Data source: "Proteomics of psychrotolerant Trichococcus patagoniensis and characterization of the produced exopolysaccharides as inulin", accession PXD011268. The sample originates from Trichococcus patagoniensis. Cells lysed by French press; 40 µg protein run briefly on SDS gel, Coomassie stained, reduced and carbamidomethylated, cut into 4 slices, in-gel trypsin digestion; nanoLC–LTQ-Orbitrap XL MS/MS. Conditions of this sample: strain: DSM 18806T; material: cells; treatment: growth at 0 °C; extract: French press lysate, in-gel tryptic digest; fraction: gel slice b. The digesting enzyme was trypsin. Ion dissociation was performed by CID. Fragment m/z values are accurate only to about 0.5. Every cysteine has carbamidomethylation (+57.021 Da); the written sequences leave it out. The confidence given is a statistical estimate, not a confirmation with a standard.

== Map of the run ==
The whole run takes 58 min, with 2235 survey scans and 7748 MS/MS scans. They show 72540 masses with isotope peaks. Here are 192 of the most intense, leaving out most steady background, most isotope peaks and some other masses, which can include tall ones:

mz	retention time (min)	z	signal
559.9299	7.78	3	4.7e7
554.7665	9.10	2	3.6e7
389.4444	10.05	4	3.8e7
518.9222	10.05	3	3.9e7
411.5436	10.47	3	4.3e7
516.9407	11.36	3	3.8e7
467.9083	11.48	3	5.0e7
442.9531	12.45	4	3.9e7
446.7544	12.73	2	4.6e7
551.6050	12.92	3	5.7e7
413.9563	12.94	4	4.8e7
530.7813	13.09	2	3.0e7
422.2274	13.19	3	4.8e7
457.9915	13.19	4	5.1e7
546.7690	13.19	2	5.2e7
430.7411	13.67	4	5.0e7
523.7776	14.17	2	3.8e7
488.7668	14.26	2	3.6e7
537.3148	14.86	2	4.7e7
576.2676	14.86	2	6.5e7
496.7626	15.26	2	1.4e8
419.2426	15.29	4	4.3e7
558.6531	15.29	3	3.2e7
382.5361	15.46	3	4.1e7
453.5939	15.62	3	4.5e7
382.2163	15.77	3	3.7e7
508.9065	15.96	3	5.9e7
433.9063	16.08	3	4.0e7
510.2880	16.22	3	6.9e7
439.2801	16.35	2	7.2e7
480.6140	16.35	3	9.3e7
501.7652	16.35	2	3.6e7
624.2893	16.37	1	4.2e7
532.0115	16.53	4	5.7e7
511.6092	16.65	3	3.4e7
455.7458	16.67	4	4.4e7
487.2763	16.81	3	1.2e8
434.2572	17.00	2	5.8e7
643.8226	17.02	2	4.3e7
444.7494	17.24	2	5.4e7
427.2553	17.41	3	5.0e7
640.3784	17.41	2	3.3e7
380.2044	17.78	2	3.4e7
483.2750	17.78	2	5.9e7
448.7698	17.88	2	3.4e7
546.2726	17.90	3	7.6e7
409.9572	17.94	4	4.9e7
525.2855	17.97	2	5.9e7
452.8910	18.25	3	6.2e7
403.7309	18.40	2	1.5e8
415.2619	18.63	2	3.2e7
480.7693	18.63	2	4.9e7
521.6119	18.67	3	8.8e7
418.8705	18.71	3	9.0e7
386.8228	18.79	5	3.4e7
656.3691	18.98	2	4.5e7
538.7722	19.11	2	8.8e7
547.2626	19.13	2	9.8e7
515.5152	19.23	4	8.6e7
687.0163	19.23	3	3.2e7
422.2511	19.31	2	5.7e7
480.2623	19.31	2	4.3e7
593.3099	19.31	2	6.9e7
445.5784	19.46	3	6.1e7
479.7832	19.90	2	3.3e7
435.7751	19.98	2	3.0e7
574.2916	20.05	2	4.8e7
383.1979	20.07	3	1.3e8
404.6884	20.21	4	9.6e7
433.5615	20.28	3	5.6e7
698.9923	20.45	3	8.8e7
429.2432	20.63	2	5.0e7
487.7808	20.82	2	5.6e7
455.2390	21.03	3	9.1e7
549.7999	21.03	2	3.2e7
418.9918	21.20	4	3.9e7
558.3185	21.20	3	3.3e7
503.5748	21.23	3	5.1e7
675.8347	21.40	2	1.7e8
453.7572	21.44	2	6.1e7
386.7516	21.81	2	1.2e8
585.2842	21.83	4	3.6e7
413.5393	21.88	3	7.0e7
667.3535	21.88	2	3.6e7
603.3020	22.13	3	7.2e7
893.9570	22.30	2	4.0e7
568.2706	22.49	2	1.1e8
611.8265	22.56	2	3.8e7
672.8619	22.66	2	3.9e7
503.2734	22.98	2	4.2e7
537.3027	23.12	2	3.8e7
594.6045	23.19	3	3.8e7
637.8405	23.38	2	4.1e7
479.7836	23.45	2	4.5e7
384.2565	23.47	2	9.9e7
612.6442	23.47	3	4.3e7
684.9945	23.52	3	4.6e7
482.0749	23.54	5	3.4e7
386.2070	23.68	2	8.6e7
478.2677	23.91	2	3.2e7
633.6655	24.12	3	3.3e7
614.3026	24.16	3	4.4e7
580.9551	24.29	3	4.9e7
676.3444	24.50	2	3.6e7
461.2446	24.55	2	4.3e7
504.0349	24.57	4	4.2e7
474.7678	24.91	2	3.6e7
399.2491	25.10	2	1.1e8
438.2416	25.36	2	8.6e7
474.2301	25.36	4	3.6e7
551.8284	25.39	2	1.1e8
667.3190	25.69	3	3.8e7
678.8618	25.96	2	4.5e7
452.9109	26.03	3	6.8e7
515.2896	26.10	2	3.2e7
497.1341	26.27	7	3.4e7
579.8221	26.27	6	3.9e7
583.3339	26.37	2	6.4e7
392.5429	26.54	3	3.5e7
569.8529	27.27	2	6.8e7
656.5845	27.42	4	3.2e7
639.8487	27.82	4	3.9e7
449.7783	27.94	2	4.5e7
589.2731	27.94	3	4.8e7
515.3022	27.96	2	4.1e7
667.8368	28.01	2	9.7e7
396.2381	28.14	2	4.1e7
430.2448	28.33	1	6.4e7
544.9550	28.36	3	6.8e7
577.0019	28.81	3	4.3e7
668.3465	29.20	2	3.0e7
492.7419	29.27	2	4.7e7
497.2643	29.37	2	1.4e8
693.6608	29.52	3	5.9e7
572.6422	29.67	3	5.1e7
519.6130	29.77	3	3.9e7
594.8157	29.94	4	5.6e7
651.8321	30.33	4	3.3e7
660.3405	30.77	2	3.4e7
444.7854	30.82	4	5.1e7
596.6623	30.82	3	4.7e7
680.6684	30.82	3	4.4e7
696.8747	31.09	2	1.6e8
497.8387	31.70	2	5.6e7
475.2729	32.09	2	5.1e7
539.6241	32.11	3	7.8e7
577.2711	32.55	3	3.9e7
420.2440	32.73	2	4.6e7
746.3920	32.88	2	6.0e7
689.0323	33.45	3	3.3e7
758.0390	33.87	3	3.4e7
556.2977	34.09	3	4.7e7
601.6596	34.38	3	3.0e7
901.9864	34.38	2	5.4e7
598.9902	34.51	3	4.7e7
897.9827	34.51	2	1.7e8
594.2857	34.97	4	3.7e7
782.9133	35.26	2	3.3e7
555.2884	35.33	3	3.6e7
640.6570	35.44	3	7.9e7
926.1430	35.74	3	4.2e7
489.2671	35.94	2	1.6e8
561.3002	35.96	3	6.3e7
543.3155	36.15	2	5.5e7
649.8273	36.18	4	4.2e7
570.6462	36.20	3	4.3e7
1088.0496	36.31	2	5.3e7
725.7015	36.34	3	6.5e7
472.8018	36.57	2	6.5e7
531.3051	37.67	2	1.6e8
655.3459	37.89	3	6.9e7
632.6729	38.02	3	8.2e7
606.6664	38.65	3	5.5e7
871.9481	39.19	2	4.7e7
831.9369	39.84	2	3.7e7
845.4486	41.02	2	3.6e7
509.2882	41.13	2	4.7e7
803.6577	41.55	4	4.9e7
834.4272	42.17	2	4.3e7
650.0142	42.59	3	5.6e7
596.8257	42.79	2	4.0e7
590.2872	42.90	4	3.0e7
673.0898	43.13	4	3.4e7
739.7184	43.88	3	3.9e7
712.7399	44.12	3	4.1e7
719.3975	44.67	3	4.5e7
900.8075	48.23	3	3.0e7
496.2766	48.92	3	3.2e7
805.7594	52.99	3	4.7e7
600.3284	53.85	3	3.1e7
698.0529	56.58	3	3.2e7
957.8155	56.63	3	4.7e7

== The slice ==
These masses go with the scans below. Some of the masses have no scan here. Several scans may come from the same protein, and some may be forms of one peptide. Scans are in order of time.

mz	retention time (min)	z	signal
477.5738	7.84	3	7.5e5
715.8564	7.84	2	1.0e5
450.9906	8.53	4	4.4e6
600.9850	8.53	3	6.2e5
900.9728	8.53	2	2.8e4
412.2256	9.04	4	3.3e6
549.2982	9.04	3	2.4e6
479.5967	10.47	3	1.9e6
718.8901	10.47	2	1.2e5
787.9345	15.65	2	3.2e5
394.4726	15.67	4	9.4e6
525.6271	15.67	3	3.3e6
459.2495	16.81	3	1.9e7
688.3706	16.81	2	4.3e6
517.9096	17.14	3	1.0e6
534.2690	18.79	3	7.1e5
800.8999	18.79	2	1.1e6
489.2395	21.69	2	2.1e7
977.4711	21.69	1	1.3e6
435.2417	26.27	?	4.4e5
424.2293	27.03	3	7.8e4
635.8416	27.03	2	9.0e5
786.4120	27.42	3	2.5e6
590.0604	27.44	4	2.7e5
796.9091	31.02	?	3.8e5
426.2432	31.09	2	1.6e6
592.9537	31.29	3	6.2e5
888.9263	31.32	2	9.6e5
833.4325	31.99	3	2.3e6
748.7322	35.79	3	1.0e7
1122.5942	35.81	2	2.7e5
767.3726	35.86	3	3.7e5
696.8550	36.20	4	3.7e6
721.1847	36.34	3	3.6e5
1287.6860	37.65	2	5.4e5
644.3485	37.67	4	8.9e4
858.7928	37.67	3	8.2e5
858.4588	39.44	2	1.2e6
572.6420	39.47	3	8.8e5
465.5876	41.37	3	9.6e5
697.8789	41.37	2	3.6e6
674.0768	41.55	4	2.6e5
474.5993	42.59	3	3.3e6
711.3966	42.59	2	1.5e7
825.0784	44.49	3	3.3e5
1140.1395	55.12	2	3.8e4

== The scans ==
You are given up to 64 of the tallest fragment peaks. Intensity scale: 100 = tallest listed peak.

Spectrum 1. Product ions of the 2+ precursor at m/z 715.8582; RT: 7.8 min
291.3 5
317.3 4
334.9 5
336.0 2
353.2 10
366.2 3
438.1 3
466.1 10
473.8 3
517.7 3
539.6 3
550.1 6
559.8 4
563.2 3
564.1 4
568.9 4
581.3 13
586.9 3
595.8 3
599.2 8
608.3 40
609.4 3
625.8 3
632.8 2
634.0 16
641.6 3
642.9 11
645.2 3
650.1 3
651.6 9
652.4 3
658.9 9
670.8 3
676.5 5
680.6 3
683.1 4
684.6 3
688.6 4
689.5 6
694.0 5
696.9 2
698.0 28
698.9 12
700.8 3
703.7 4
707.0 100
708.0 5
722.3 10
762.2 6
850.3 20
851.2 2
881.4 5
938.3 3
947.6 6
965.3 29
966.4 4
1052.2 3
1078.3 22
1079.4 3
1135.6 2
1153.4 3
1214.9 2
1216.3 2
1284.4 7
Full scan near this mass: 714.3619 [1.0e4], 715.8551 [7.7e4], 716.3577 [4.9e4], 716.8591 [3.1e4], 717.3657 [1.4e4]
Likeliest peptide: NTHIDKATGNTMK
Posterior probability: 99%
From: Flotillin (C8U37_10422, A0A2T5INH4)
Fragment annotation: 550.1 -> y5, 722.3 -> y7, 850.3 -> y8, 965.3 -> y9, 1078.3 -> y10, 608.3 -> y11(2+), 658.9 -> y12(2+), 353.2 -> b3, 466.1 -> b4, 581.3 -> b5, 881.4 -> b8, 938.3 -> b9, 1153.4 -> b11, 1284.4 -> b12, 642.9 -> b12(2+), 334.9 -> b3-18, 563.2 -> b5-18, 564.1 -> b5-17, 762.2 -> b7-18, 438.1 -> a4, 707.0 -> precursor-18(2+), 851.2 -> y8 isotope, 966.4 -> y9 isotope, 1079.4 -> y10 isotope

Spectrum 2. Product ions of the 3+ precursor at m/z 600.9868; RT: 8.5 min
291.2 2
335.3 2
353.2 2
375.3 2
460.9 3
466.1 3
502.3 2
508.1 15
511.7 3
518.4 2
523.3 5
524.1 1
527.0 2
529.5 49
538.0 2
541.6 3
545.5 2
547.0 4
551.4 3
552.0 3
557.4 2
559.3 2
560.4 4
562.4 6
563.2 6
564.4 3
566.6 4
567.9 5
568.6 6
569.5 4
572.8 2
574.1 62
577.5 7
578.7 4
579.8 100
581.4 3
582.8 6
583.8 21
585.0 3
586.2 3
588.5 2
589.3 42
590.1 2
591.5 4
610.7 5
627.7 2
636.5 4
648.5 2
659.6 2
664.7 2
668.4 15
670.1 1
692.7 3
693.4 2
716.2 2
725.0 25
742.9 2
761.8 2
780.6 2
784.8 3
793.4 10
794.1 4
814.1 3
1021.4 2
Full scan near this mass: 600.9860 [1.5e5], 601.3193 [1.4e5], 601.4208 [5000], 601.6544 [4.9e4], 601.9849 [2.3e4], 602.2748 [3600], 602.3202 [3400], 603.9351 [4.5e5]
Relative to scan 1, this peptide measures about 370.24 Da heavier. Shared peaks include scan 1's b3, b4 and b5. Moved by the same mass, divided by the ion's charge: that scan's y11(2+) to 793.4 (y14(2+) here).
Likeliest peptide: NTHIDKATGNTM[+15.9949]KVVR
Posterior probability: 99%
From: Flotillin (C8U37_10422, A0A2T5INH4)
Fragment annotation: 648.5 -> y5, 547.0 -> y10(2+), 668.4 -> y12(2+), 725.0 -> y13(2+), 793.4 -> y14(2+), 529.5 -> y14(3+), 353.2 -> b3, 466.1 -> b4, 581.4 -> b5, 527.0 -> b10(2+), 814.1 -> b15(2+)

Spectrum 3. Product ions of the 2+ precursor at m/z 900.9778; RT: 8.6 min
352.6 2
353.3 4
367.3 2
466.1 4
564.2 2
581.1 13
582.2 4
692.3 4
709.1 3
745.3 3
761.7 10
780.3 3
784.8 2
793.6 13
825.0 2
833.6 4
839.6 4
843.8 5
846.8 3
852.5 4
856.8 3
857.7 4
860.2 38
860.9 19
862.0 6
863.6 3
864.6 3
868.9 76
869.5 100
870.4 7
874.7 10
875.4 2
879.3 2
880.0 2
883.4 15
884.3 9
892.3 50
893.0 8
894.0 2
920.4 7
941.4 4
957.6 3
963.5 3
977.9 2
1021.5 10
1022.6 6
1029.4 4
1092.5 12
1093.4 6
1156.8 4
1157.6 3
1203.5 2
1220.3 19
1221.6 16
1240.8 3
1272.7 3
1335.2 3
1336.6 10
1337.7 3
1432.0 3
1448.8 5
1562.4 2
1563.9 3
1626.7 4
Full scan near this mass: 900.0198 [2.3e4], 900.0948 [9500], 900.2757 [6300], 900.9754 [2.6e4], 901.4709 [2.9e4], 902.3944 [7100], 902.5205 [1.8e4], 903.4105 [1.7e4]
The same neutral mass as scan 2, in a different charge state and at about the same time. Recurring here: that scan's b4, b5 and y14(2+).
Likeliest peptide: NTHIDKATGNTM[+15.9949]KVVR
Posterior probability: 99%
From: Flotillin (C8U37_10422, A0A2T5INH4)
Fragment annotation: 1021.5 -> y9, 1092.5 -> y10, 1448.8 -> y13, 793.6 -> y14(2+), 843.8 -> y15(2+), 466.1 -> b4, 581.1 -> b5, 709.1 -> b6, 780.3 -> b7, 1626.7 -> b15, 1203.5 -> y11-17, 564.2 -> b5-17, 692.3 -> b6-17, 892.3 -> precursor-18(2+), 582.2 -> b5 isotope, 1022.6 -> y9 isotope, 1093.4 -> y10 isotope

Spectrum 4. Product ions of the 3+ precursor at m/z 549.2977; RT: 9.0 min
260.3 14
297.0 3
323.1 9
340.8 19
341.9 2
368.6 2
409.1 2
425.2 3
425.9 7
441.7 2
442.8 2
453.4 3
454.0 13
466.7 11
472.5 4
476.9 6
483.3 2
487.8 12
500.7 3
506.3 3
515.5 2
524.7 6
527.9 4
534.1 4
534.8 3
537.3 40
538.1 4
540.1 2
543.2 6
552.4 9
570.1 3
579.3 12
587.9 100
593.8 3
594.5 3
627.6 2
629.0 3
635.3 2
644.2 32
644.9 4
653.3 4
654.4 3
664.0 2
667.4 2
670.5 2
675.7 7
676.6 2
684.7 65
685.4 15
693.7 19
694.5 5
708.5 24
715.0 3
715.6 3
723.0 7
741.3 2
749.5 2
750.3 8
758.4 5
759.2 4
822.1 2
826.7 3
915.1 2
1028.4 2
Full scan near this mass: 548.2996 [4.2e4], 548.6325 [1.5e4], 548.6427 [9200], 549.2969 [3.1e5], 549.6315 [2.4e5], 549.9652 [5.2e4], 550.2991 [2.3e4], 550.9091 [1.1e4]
Likeliest peptide: ETQIAESNKQKELK
Posterior probability: 99%
From: Flotillin (C8U37_10422, A0A2T5INH4)
Fragment annotation: 260.3 -> y2, 323.1 -> y5(2+), 487.8 -> y8(2+), 552.4 -> y9(2+), 587.9 -> y10(2+), 644.2 -> y11(2+), 708.5 -> y12(2+), 693.7 -> b12(2+), 466.7 -> y12-18(3+), 454.0 -> b4-18, 684.7 -> b12-18(2+), 579.3 -> y10-17(2+) or y10-18(2+)

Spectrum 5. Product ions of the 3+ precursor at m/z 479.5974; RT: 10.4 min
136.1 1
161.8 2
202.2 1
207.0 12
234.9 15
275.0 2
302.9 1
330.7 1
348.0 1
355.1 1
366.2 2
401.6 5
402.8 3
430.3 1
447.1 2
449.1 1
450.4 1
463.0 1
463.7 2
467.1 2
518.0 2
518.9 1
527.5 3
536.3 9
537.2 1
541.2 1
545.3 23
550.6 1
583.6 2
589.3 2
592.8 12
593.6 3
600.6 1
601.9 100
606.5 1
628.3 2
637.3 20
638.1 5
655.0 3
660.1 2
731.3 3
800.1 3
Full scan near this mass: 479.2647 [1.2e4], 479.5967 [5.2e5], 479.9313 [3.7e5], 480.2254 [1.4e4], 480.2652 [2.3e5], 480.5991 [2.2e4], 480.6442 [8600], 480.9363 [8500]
Likeliest peptide: YAIETKAAADKQK
Posterior probability: 99%
From: Flotillin (C8U37_10422, A0A2T5INH4)
Fragment annotation: 589.3 -> y5, 731.3 -> y7, 545.3 -> y10(2+), 601.9 -> y11(2+), 401.6 -> y11(3+), 637.3 -> y12(2+), 234.9 -> b2, 536.3 -> y10-18(2+), 592.8 -> y11-18(2+), 207.0 -> a2

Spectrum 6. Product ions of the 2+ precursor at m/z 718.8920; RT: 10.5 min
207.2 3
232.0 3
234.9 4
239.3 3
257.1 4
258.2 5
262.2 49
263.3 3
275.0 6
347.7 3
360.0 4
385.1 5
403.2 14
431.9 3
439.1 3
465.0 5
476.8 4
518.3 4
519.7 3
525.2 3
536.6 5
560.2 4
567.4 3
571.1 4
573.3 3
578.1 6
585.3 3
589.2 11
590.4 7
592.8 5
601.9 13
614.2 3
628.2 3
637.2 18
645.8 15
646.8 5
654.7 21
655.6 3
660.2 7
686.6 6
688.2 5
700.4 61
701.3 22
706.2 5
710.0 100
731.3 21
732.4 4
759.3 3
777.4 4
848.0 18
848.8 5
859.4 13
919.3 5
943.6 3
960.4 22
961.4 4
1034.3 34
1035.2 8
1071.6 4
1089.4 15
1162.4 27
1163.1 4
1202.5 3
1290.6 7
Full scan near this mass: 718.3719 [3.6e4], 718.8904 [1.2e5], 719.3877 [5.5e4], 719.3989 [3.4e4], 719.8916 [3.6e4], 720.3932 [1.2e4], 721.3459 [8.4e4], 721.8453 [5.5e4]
Same neutral mass as scan 5, in a different charge state and at about the same time. Recurring here: scan 5's b2, y5, y7, y11(2+) and y12(2+).
Likeliest peptide: YAIETKAAADKQK
Posterior probability: 99%
From: Flotillin (C8U37_10422, A0A2T5INH4)
Fragment annotation: 275.0 -> y2, 403.2 -> y3, 518.3 -> y4, 589.2 -> y5, 660.2 -> y6, 731.3 -> y7, 859.4 -> y8, 960.4 -> y9, 1089.4 -> y10, 1202.5 -> y11, 601.9 -> y11(2+), 637.2 -> y12(2+), 234.9 -> b2, 578.1 -> b5, 706.2 -> b6, 777.4 -> b7, 848.0 -> b8, 919.3 -> b9, 1034.3 -> b10, 1162.4 -> b11, 1290.6 -> b12, 645.8 -> b12(2+), 257.1 -> y2-18, 385.1 -> y3-18, 571.1 -> y5-18, 560.2 -> b5-18, 688.2 -> b6-18, 759.3 -> b7-18, 710.0 -> precursor-18(2+), 732.4 -> y7 isotope, 848.8 -> b8 isotope, 961.4 -> y9 isotope, 1035.2 -> b10 isotope

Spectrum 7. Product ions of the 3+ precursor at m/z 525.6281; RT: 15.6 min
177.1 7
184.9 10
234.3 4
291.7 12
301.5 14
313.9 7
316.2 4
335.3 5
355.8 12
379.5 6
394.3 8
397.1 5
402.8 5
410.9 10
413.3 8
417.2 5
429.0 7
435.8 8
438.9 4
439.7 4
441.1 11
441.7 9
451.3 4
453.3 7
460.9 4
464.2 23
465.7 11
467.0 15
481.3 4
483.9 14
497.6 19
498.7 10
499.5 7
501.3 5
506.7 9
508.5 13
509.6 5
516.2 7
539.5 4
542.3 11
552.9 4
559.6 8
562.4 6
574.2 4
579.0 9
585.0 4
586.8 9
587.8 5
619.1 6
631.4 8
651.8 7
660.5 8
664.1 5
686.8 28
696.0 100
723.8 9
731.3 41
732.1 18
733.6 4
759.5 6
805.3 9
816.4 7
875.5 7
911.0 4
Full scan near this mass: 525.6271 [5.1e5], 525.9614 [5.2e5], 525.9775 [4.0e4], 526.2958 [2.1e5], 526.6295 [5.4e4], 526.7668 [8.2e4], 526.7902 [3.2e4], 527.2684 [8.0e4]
Likeliest peptide: LAAFRQEQDVAKAK
Posterior probability: 99%
From: Flotillin (C8U37_10422, A0A2T5INH4)
Fragment annotation: 417.2 -> y4, 631.4 -> y6, 759.5 -> y7, 586.8 -> y10(2+), 660.5 -> y11(2+), 696.0 -> y12(2+), 731.3 -> y13(2+), 816.4 -> b7, 435.8 -> y8-18(2+), 542.3 -> b5-17

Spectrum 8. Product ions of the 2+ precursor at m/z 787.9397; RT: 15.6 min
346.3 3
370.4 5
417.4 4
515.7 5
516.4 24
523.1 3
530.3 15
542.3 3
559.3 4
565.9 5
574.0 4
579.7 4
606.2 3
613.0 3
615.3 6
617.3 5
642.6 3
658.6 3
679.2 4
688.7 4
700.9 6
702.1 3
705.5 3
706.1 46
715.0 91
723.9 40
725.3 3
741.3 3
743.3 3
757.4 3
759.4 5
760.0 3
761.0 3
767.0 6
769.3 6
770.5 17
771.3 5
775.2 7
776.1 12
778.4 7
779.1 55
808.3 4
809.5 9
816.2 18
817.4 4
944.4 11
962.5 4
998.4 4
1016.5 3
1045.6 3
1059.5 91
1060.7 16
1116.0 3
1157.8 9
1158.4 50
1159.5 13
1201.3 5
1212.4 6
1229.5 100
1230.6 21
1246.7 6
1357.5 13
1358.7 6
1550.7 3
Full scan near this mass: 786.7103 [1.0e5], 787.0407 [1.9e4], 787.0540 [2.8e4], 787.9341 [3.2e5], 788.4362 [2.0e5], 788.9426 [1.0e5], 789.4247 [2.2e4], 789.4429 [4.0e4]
Likeliest peptide: LAAFRQEQDVAKAK
Posterior probability: 99%
From: Flotillin (C8U37_10422, A0A2T5INH4)
Fragment annotation: 516.4 -> y5, 759.4 -> y7, 1016.5 -> y9, 559.3 -> b5, 816.2 -> b7, 944.4 -> b8, 1059.5 -> b9, 530.3 -> b9(2+), 1158.4 -> b10, 1229.5 -> b11, 1357.5 -> b12, 715.0 -> b13(2+), 741.3 -> y7-18, 998.4 -> y9-18, 542.3 -> b5-17, 1212.4 -> b11-17, 779.1 -> precursor-18(2+), 1159.5 -> b10 isotope, 1230.6 -> b11 isotope, 1358.7 -> b12 isotope

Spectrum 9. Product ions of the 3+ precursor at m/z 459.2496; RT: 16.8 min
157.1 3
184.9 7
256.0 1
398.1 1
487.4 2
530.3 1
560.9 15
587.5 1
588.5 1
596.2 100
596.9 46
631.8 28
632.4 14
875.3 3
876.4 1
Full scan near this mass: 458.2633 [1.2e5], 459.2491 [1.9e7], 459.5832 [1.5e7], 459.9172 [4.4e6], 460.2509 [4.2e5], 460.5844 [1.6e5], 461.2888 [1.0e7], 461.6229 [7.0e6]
Relative to scan 7, this peptide measures about 199.14 Da lighter. Moved by the same mass, divided by the ion's charge: that scan's y10(2+) to 487.4 (y8(2+) here), y11(2+) to 560.9 (y9(2+) here), y12(2+) to 596.2 (y10(2+) here), y13(2+) to 631.8 (y11(2+) here).
Likeliest peptide: LAAFRQEQDVAK
Posterior probability: 90%
From: Flotillin (C8U37_10422, A0A2T5INH4)
Fragment annotation: 487.4 -> y8(2+), 560.9 -> y9(2+), 596.2 -> y10(2+), 631.8 -> y11(2+), 184.9 -> b2, 157.1 -> a2

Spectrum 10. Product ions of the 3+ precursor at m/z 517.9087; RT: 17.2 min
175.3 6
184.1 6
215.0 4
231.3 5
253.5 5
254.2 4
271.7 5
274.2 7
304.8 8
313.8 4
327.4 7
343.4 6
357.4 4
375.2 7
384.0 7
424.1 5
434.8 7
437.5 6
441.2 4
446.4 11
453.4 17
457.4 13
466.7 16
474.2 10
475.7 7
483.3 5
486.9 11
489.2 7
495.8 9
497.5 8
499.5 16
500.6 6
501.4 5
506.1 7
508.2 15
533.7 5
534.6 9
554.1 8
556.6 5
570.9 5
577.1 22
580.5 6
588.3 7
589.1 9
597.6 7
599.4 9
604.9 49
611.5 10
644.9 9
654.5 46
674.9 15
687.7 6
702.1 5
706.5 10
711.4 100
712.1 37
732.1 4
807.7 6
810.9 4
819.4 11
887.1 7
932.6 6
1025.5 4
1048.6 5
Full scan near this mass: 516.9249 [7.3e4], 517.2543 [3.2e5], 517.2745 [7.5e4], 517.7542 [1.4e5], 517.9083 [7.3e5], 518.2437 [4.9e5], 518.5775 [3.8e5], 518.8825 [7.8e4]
Likeliest peptide: DSQECILTETEAR
Posterior probability: 99%
Fragment annotation: 375.2 -> y3, 604.9 -> y5, 706.5 -> y6, 819.4 -> y7, 932.6 -> y8, 466.7 -> y8(2+), 611.5 -> y10(2+), 474.2 -> b8(2+), 589.1 -> b10(2+), 644.9 -> b11-18(2+)

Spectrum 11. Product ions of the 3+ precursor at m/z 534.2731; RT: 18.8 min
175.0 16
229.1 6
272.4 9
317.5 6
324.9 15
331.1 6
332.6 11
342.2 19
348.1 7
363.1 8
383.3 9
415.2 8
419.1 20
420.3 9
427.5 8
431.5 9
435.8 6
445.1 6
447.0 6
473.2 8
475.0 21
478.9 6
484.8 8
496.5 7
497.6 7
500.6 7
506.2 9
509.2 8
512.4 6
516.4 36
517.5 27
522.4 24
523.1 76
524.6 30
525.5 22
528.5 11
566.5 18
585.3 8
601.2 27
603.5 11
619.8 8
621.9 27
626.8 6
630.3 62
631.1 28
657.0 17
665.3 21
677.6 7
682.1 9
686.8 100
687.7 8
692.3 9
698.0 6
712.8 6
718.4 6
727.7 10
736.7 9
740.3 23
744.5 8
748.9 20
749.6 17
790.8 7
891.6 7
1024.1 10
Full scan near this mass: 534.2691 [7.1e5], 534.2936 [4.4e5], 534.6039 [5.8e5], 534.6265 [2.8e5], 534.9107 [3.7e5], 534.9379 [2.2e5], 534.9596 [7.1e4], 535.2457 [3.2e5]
Likeliest peptide: AQAEQESQQAEILR
Posterior probability: 90%
From: Flotillin (C8U37_10422, A0A2T5INH4)
Fragment annotation: 175.0 -> y1, 500.6 -> b9(2+), 601.2 -> y5 or y10(2+)

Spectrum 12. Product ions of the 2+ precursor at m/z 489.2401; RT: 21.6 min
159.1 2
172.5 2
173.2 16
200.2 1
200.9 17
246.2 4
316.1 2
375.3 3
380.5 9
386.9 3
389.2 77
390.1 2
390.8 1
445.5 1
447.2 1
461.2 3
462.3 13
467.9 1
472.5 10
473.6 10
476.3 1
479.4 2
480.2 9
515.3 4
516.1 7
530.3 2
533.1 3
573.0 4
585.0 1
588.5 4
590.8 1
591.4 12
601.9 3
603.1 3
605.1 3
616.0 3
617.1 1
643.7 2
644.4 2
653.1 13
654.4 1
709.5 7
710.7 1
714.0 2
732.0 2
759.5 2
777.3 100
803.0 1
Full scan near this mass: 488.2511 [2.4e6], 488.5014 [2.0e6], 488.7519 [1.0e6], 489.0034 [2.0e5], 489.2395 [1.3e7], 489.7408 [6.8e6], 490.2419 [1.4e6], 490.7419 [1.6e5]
Likeliest peptide: SIWESEAR
Posterior probability: 99%
From: Flotillin (C8U37_10422, A0A2T5INH4)
Fragment annotation: 246.2 -> y2, 375.3 -> y3, 462.3 -> y4, 591.4 -> y5, 777.3 -> y6, 389.2 -> y6(2+), 200.9 -> b2, 516.1 -> b4, 173.2 -> a2, 480.2 -> precursor-18(2+)

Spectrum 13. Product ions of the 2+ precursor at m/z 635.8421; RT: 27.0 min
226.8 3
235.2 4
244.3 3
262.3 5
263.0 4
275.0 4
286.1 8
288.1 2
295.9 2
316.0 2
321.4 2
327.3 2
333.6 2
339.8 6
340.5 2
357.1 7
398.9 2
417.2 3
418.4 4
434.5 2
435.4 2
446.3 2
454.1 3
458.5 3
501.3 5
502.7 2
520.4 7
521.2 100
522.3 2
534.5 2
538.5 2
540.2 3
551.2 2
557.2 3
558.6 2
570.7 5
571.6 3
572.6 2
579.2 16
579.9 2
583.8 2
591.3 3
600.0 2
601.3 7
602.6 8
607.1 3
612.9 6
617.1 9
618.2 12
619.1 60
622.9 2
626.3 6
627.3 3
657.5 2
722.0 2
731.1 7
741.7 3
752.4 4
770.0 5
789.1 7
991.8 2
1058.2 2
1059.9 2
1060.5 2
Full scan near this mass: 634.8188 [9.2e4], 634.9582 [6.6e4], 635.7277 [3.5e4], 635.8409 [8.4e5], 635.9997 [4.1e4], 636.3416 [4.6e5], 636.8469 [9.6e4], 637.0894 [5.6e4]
Likeliest peptide: IPTDIVMPEQK
Posterior probability: 90%
From: Pyruvate carboxylase (C8U37_10548, A0A2T5IMW3)
Fragment annotation: 275.0 -> y2, 731.1 -> y6, 1060.5 -> y9, 579.2 -> y10(2+), 540.2 -> b5, 752.4 -> b7-18

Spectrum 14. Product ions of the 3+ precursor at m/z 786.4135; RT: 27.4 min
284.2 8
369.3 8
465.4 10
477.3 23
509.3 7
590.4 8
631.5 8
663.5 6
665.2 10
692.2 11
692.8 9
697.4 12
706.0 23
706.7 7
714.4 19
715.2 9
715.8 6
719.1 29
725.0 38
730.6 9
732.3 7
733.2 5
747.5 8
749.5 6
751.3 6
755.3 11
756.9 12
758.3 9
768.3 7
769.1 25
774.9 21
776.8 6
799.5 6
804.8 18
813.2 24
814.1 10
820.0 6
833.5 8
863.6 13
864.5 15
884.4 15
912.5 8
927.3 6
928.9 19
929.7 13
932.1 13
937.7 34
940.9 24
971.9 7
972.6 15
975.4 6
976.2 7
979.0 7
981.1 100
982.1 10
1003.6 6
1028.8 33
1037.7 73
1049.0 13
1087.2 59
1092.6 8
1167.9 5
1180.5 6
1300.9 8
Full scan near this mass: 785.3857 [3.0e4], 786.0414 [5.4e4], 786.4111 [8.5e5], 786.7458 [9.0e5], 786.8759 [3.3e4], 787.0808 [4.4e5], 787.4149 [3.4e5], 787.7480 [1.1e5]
Likeliest peptide: AIVLSM[+15.9949]TPAERENPELLSQSR
Posterior probability: 99%
From: Signal recognition particle protein (ffh, A0A2T5IAF9)
Fragment annotation: 477.3 -> y4, 590.4 -> y5, 929.7 -> y8, 465.4 -> y8(2+), 665.2 -> y11(2+), 813.2 -> y14(2+), 937.7 -> y16(2+), 981.1 -> y17(2+), 1037.7 -> y18(2+), 692.2 -> y18(3+), 1087.2 -> y19(2+), 725.0 -> y19(3+), 284.2 -> b3, 631.5 -> b6, 732.3 -> b7, 884.4 -> b16(2+), 940.9 -> b17(2+), 1049.0 -> b19(2+), 912.5 -> y8-17, 971.9 -> y17-18(2+), 714.4 -> b7-18, 706.0 -> b13-18(2+), 932.1 -> b17-18(2+), 369.3 -> a4

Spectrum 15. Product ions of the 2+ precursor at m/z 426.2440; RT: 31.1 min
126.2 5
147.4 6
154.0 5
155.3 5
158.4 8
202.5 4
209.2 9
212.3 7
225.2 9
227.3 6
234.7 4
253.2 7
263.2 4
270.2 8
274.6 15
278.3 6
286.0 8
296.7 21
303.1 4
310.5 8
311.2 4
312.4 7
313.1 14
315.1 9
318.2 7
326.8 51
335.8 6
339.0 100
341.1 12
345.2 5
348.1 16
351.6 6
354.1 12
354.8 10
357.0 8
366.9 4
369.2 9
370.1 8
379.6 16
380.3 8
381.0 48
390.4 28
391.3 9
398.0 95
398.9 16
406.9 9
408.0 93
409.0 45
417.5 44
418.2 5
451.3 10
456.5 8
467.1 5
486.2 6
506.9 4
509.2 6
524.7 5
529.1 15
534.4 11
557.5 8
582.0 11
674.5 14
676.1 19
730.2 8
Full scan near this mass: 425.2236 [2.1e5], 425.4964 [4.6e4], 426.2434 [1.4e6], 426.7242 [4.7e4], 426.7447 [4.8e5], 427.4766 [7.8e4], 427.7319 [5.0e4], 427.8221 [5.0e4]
Likeliest peptide: not identified

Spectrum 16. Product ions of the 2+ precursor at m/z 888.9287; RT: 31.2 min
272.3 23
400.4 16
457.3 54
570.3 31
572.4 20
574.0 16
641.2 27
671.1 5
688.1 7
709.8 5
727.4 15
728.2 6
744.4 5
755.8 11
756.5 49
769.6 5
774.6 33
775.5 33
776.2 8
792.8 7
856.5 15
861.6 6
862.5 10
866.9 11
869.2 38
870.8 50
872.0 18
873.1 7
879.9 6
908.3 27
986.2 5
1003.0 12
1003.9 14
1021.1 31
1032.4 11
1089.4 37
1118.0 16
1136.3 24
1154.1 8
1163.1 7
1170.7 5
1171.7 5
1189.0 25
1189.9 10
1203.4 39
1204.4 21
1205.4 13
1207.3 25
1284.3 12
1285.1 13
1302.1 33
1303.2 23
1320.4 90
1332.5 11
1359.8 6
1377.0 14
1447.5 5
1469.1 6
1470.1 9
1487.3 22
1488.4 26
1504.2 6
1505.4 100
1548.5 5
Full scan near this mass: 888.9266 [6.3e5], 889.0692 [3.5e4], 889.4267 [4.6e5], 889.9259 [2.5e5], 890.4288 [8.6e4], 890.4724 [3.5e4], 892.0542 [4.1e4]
Likeliest peptide: EVTDENGYLDALGQPR
Posterior probability: 99%
From: Flotillin (C8U37_10422, A0A2T5INH4)
Fragment annotation: 272.3 -> y2, 457.3 -> y4, 570.3 -> y5, 641.2 -> y6, 756.5 -> y7, 869.2 -> y8, 1032.4 -> y9, 1089.4 -> y10, 1203.4 -> y11, 1332.5 -> y12, 1447.5 -> y13, 1548.5 -> y14, 774.6 -> y14(2+), 574.0 -> b5, 688.1 -> b6, 908.3 -> b8, 1021.1 -> b9, 1136.3 -> b10, 1207.3 -> b11, 1320.4 -> b12, 1505.4 -> b14, 671.1 -> b6-17, 1487.3 -> b14-18, 1488.4 -> b14-17, 879.9 -> precursor-18(2+), 1204.4 -> y11 isotope

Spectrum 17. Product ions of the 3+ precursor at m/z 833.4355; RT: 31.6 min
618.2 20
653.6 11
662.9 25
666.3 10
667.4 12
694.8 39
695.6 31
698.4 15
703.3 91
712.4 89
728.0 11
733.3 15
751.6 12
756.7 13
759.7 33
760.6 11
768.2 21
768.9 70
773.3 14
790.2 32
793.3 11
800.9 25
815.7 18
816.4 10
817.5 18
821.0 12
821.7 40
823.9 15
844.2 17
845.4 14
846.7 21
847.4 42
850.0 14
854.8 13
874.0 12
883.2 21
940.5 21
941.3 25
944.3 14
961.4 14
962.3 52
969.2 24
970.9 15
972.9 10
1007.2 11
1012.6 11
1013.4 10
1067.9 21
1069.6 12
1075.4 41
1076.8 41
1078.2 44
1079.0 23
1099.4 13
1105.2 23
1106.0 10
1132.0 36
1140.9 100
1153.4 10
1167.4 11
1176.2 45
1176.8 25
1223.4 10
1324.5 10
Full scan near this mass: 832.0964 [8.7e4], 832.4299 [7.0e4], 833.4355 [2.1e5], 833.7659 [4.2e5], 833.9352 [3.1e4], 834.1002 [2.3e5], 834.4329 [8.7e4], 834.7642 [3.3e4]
Likeliest peptide: AAAEPISNIDKITVIDGGN[+0.9840]GSQGAAK
Posterior probability: 70%
Also possible: AAAEPISNIDKITVIDGGNGSQ[+0.9840]GAAK - 15%
From: Flotillin (C8U37_10422, A0A2T5INH4)
Fragment annotation, assuming the first: 618.2 -> y7, 733.3 -> y8, 790.2 -> y9, 847.4 -> y10, 962.3 -> y11, 1075.4 -> y12, 694.8 -> y15(2+), 816.4 -> y17(2+), 1078.2 -> y22(2+), 1324.5 -> b13, 662.9 -> b13(2+), 712.4 -> b14(2+), 768.9 -> b15(2+), 854.8 -> b17(2+), 1076.8 -> b22(2+), 1140.9 -> b24(2+), 1176.8 -> b25(2+), 944.3 -> y11-18

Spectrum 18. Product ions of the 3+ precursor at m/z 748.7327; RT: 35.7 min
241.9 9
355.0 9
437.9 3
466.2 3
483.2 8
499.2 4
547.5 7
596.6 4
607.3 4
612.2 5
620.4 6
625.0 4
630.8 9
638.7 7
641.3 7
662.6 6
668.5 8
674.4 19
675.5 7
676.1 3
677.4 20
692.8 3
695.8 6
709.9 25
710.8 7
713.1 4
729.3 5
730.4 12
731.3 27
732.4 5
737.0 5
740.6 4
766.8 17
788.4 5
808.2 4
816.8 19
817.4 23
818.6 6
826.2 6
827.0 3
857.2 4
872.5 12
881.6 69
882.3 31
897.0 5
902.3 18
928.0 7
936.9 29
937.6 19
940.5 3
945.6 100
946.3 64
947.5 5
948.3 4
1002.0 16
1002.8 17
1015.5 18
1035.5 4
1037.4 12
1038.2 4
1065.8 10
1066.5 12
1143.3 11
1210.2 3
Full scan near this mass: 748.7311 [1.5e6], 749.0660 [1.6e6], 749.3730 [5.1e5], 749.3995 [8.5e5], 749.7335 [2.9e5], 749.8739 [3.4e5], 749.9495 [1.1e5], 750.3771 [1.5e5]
Likeliest peptide: LGAIQETLAAEITEEKTSPSR
Posterior probability: 99%
From: Flotillin (C8U37_10422, A0A2T5INH4)
Fragment annotation: 674.4 -> y12(2+), 709.9 -> y13(2+), 766.8 -> y14(2+), 816.8 -> y15(2+), 881.6 -> y16(2+), 945.6 -> y17(2+), 1002.0 -> y18(2+), 1037.4 -> y19(2+), 1066.5 -> y20(2+), 483.2 -> b5, 612.2 -> b6, 1035.5 -> b20(2+), 872.5 -> y16-18(2+), 466.2 -> b5-17

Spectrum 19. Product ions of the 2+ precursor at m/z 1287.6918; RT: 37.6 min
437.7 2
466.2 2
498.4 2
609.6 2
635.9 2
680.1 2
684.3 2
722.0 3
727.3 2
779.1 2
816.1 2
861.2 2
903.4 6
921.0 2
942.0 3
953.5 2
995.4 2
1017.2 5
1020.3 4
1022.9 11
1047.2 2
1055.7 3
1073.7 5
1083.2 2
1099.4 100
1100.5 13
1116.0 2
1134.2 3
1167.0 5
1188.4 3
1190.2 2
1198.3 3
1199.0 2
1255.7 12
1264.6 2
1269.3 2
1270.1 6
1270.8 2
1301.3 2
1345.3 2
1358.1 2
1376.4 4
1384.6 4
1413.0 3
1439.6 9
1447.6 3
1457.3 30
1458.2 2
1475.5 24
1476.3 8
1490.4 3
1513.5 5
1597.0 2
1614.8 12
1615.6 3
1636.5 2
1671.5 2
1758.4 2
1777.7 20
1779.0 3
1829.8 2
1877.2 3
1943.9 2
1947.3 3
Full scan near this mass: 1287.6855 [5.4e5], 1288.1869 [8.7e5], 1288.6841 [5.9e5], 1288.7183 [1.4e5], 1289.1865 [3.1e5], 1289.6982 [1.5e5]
Likeliest peptide: LEVSTPAVYTEEGVPVSADGTVIIK
Posterior probability: 99%
From: Flotillin (C8U37_10422, A0A2T5INH4)
Fragment annotation: 816.1 -> y8, 903.4 -> y9, 1099.4 -> y11, 1198.3 -> y12, 1255.7 -> y13, 1384.6 -> y14, 1513.5 -> y15, 1614.8 -> y16, 1777.7 -> y17, 1022.9 -> y20(2+), 1190.2 -> b11, 1376.4 -> b13, 1475.5 -> b14, 1829.8 -> b18, 680.1 -> b7-18, 779.1 -> b8-18, 1457.3 -> b14-18, 1447.6 -> a14, 1100.5 -> y11 isotope, 1458.2 -> b14-18 isotope, 1476.3 -> b14 isotope, 1615.6 -> y16 isotope

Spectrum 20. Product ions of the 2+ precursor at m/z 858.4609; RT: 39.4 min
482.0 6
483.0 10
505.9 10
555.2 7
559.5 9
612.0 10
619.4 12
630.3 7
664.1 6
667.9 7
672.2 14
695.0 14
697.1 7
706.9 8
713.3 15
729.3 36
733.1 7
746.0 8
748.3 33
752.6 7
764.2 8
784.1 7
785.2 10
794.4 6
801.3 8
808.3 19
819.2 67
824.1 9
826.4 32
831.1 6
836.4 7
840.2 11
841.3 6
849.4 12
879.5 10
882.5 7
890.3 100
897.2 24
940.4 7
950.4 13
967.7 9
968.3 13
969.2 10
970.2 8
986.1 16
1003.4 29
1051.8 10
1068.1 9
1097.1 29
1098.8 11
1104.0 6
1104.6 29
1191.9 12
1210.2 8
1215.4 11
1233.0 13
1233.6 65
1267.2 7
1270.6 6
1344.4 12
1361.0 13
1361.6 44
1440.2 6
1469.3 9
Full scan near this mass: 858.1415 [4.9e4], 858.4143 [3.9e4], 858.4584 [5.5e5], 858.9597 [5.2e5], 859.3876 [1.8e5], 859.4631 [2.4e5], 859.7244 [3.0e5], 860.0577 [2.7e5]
Likeliest peptide: LGAIQETLAAEITEEK
Posterior probability: 99%
From: Flotillin (C8U37_10422, A0A2T5INH4)
Fragment annotation: 619.4 -> y5, 748.3 -> y6, 819.2 -> y7, 890.3 -> y8, 1003.4 -> y9, 1104.6 -> y10, 1233.6 -> y11, 1361.6 -> y12, 713.3 -> b7, 826.4 -> b8, 968.3 -> b10, 801.3 -> y7-18, 879.5 -> b9-18, 950.4 -> b10-18, 940.4 -> a10, 849.4 -> precursor-18(2+), 969.2 -> b10 isotope

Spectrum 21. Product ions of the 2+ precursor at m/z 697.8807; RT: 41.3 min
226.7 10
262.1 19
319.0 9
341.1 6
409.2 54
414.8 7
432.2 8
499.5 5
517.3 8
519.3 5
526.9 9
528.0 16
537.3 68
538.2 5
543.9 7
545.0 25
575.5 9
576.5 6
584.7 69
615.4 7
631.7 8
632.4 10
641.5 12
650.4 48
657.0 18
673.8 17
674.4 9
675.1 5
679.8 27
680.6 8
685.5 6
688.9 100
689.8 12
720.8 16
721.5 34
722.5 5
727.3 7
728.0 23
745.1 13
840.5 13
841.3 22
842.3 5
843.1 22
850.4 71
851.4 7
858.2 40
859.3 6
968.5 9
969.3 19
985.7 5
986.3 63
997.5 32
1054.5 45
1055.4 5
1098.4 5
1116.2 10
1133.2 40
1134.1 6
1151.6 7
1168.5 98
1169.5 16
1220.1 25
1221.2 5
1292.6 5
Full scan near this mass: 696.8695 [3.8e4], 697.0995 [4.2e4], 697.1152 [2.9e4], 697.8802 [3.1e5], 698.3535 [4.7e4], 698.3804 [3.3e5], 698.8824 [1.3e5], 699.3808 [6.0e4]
Likeliest peptide: ILNGFEALQFSR
Posterior probability: 99%
From: LytR family transcriptional attenuator (C8U37_102135, A0A2T5IQC6)
Fragment annotation: 262.1 -> y2, 409.2 -> y3, 537.3 -> y4, 650.4 -> y5, 721.5 -> y6, 850.4 -> y7, 997.5 -> y8, 499.5 -> y8(2+), 1054.5 -> y9, 1168.5 -> y10, 584.7 -> y10(2+), 641.5 -> y11(2+), 341.1 -> b3, 674.4 -> b6, 745.1 -> b7, 858.2 -> b8, 986.3 -> b9, 1151.6 -> y10-17, 727.3 -> b7-18, 840.5 -> b8-18, 841.3 -> b8-17, 968.5 -> b9-18, 969.3 -> b9-17, 517.3 -> a5, 528.0 -> y9(2+) or b5-17, 632.4 -> y11-18(2+) or y5-18, 688.9 -> precursor-18(2+), 538.2 -> y4 isotope, 722.5 -> y6 isotope, 842.3 -> b8-17 isotope, 851.4 -> y7 isotope, 859.3 -> b8 isotope, 1055.4 -> y9 isotope, 1169.5 -> y10 isotope

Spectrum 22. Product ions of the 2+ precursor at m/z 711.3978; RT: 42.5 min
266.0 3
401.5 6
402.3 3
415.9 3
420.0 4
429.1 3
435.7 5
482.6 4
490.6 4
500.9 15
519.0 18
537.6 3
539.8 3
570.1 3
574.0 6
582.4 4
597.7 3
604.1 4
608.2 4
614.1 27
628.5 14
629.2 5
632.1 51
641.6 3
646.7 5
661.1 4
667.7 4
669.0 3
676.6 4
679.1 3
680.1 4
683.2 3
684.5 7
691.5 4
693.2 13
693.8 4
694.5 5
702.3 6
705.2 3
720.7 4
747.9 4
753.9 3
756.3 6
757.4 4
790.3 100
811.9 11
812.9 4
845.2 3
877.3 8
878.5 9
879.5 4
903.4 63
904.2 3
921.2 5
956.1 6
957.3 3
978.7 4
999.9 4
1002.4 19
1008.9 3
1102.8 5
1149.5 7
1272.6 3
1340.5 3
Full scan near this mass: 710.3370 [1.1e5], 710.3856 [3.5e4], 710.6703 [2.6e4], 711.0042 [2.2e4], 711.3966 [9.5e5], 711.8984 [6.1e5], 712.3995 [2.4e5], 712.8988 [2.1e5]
Likeliest peptide: GGGTFVIPVFQTAK
Posterior probability: 90%
From: Flotillin (C8U37_10422, A0A2T5INH4)
Fragment annotation: 693.2 -> y6, 790.3 -> y7, 903.4 -> y8, 1002.4 -> y9, 1149.5 -> y10, 420.0 -> b5, 519.0 -> b6, 632.1 -> b7, 429.1 -> y4-18, 614.1 -> b7-18, 702.3 -> precursor-18(2+), 904.2 -> y8 isotope

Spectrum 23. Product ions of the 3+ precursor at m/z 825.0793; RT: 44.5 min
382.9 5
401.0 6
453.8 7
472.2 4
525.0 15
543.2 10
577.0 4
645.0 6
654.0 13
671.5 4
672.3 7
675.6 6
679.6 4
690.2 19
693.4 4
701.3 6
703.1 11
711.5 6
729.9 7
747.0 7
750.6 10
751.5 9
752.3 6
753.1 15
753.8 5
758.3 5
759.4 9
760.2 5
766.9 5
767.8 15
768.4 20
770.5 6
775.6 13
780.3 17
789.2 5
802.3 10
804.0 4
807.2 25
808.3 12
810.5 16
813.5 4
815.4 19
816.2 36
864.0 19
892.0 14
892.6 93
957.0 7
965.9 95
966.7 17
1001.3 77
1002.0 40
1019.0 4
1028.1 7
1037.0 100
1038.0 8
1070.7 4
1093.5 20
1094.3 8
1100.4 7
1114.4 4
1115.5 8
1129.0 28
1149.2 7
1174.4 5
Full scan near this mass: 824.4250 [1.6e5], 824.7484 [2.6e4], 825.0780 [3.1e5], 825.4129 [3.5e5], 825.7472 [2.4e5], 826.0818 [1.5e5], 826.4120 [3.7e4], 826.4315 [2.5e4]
Likeliest peptide: SEALAAFGSDEIYVEKYIQDPK
Posterior probability: 90%
From: Pyruvate carboxylase (C8U37_10548, A0A2T5IMW3)
Fragment annotation: 864.0 -> y14(2+), 892.6 -> y15(2+), 965.9 -> y16(2+), 1001.3 -> y17(2+), 1037.0 -> y18(2+), 1093.5 -> y19(2+), 1129.0 -> y20(2+), 753.1 -> y20(3+), 472.2 -> b5, 543.2 -> b6, 690.2 -> b7, 1115.5 -> b20(2+), 672.3 -> b7-18

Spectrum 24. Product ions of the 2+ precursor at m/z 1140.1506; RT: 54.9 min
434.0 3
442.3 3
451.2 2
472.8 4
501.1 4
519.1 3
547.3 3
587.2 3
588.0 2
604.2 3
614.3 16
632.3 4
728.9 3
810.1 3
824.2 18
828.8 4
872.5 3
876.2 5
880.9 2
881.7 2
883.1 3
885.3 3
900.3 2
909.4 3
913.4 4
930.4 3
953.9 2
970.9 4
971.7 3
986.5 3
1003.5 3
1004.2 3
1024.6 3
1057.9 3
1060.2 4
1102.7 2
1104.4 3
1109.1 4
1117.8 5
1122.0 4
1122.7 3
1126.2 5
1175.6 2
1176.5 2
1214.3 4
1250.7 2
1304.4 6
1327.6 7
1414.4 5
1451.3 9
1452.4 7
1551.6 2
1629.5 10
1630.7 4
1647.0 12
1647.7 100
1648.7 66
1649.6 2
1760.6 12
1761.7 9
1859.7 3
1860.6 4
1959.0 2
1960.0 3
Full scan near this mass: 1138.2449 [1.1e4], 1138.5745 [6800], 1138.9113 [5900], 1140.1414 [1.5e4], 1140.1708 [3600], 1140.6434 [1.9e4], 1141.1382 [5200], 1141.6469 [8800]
Against scan 22, the neutral mass is about 857.51 Da heavier. Shared peaks include scan 22's b6 and b7. Moved by the same mass: scan 22's y7 to 1647.7 (y15 here), y8 to 1760.6 (y16 here), y9 to 1859.7 (y17 here).
Likeliest peptide: GGGTFVIPVFQTAKELSLLSSK
Posterior probability: 90%
From: Flotillin (C8U37_10422, A0A2T5INH4)
Fragment annotation: 434.0 -> y4, 547.3 -> y5, 876.2 -> y8, 1304.4 -> y12, 1451.3 -> y13, 1647.7 -> y15, 824.2 -> y15(2+), 1760.6 -> y16, 880.9 -> y16(2+), 1859.7 -> y17, 930.4 -> y17(2+), 519.1 -> b6, 632.3 -> b7, 1959.0 -> b19, 1629.5 -> y15-18, 501.1 -> b6-18, 614.3 -> b7-18, 810.1 -> b9-18, 604.2 -> a7, 1452.4 -> y13 isotope, 1648.7 -> y15 isotope, 1761.7 -> y16 isotope, 1860.6 -> y17 isotope, 1960.0 -> b19 isotope

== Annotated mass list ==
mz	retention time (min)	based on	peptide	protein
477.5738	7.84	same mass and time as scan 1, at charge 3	NTHIDKATGNTMK	Flotillin (A0A2T5INH4)
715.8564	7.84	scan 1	NTHIDKATGNTMK	Flotillin (A0A2T5INH4)
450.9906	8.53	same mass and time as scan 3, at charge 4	NTHIDKATGNTM[+15.9949]KVVR	Flotillin (A0A2T5INH4)
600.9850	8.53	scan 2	NTHIDKATGNTM[+15.9949]KVVR	Flotillin (A0A2T5INH4)
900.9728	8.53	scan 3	NTHIDKATGNTM[+15.9949]KVVR	Flotillin (A0A2T5INH4)
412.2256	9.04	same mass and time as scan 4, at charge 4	ETQIAESNKQKELK	Flotillin (A0A2T5INH4)
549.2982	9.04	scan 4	ETQIAESNKQKELK	Flotillin (A0A2T5INH4)
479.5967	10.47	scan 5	YAIETKAAADKQK	Flotillin (A0A2T5INH4)
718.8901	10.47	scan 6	YAIETKAAADKQK	Flotillin (A0A2T5INH4)
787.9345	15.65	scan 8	LAAFRQEQDVAKAK	Flotillin (A0A2T5INH4)
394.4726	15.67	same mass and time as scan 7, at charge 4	LAAFRQEQDVAKAK	Flotillin (A0A2T5INH4)
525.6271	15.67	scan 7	LAAFRQEQDVAKAK	Flotillin (A0A2T5INH4)
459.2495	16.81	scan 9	LAAFRQEQDVAK	Flotillin (A0A2T5INH4)
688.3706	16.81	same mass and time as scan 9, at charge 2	LAAFRQEQDVAK	Flotillin (A0A2T5INH4)
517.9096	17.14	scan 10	DSQECILTETEAR	-
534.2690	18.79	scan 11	AQAEQESQQAEILR	Flotillin (A0A2T5INH4)
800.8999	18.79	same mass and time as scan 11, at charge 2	AQAEQESQQAEILR	Flotillin (A0A2T5INH4)
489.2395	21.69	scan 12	SIWESEAR	Flotillin (A0A2T5INH4)
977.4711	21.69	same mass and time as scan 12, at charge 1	SIWESEAR	Flotillin (A0A2T5INH4)
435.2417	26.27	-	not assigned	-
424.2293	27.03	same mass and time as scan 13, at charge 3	IPTDIVMPEQK	Pyruvate carboxylase (A0A2T5IMW3)
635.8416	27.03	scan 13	IPTDIVMPEQK	Pyruvate carboxylase (A0A2T5IMW3)
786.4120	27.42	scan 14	AIVLSM[+15.9949]TPAERENPELLSQSR	ffh
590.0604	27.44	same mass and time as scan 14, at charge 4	AIVLSM[+15.9949]TPAERENPELLSQSR	ffh
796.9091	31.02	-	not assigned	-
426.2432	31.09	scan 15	not assigned	-
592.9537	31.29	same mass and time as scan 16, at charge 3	EVTDENGYLDALGQPR	Flotillin (A0A2T5INH4)
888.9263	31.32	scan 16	EVTDENGYLDALGQPR	Flotillin (A0A2T5INH4)
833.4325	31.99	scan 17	AAAEPISNIDKITVIDGGN[+0.9840]GSQGAAK (site uncertain)	Flotillin (A0A2T5INH4)
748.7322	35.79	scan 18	LGAIQETLAAEITEEKTSPSR	Flotillin (A0A2T5INH4)
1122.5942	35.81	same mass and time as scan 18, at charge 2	LGAIQETLAAEITEEKTSPSR	Flotillin (A0A2T5INH4)
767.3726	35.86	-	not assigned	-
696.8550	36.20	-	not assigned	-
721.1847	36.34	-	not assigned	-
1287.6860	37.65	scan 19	LEVSTPAVYTEEGVPVSADGTVIIK	Flotillin (A0A2T5INH4)
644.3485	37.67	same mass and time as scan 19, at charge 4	LEVSTPAVYTEEGVPVSADGTVIIK	Flotillin (A0A2T5INH4)
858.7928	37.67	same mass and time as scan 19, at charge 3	LEVSTPAVYTEEGVPVSADGTVIIK	Flotillin (A0A2T5INH4)
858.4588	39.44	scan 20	LGAIQETLAAEITEEK	Flotillin (A0A2T5INH4)
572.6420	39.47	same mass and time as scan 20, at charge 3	LGAIQETLAAEITEEK	Flotillin (A0A2T5INH4)
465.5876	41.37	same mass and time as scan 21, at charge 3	ILNGFEALQFSR	LytR family transcriptional attenuator (A0A2T5IQC6)
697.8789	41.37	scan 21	ILNGFEALQFSR	LytR family transcriptional attenuator (A0A2T5IQC6)
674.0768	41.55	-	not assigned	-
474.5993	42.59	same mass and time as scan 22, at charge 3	GGGTFVIPVFQTAK	Flotillin (A0A2T5INH4)
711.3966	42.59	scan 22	GGGTFVIPVFQTAK	Flotillin (A0A2T5INH4)
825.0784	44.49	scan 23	SEALAAFGSDEIYVEKYIQDPK	Pyruvate carboxylase (A0A2T5IMW3)
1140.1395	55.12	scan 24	GGGTFVIPVFQTAKELSLLSSK	Flotillin (A0A2T5INH4)

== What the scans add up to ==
- Scans 1, 2, 3, 4, 5, 6, 7, 8, 9, 11, 12, 16, 17, 18, 19, 20, 22 and 24: 15 peptides of Flotillin (C8U37_10422, A0A2T5INH4). These scans cover residues 49-111, 191-206, 230-271, 330-350, 405-430 and 471-491 of its 503 residues.
- Scans 13 and 23: 2 peptides of Pyruvate carboxylase (C8U37_10548, A0A2T5IMW3). These scans cover residues 186-207 and 493-503 of its 1143 residues.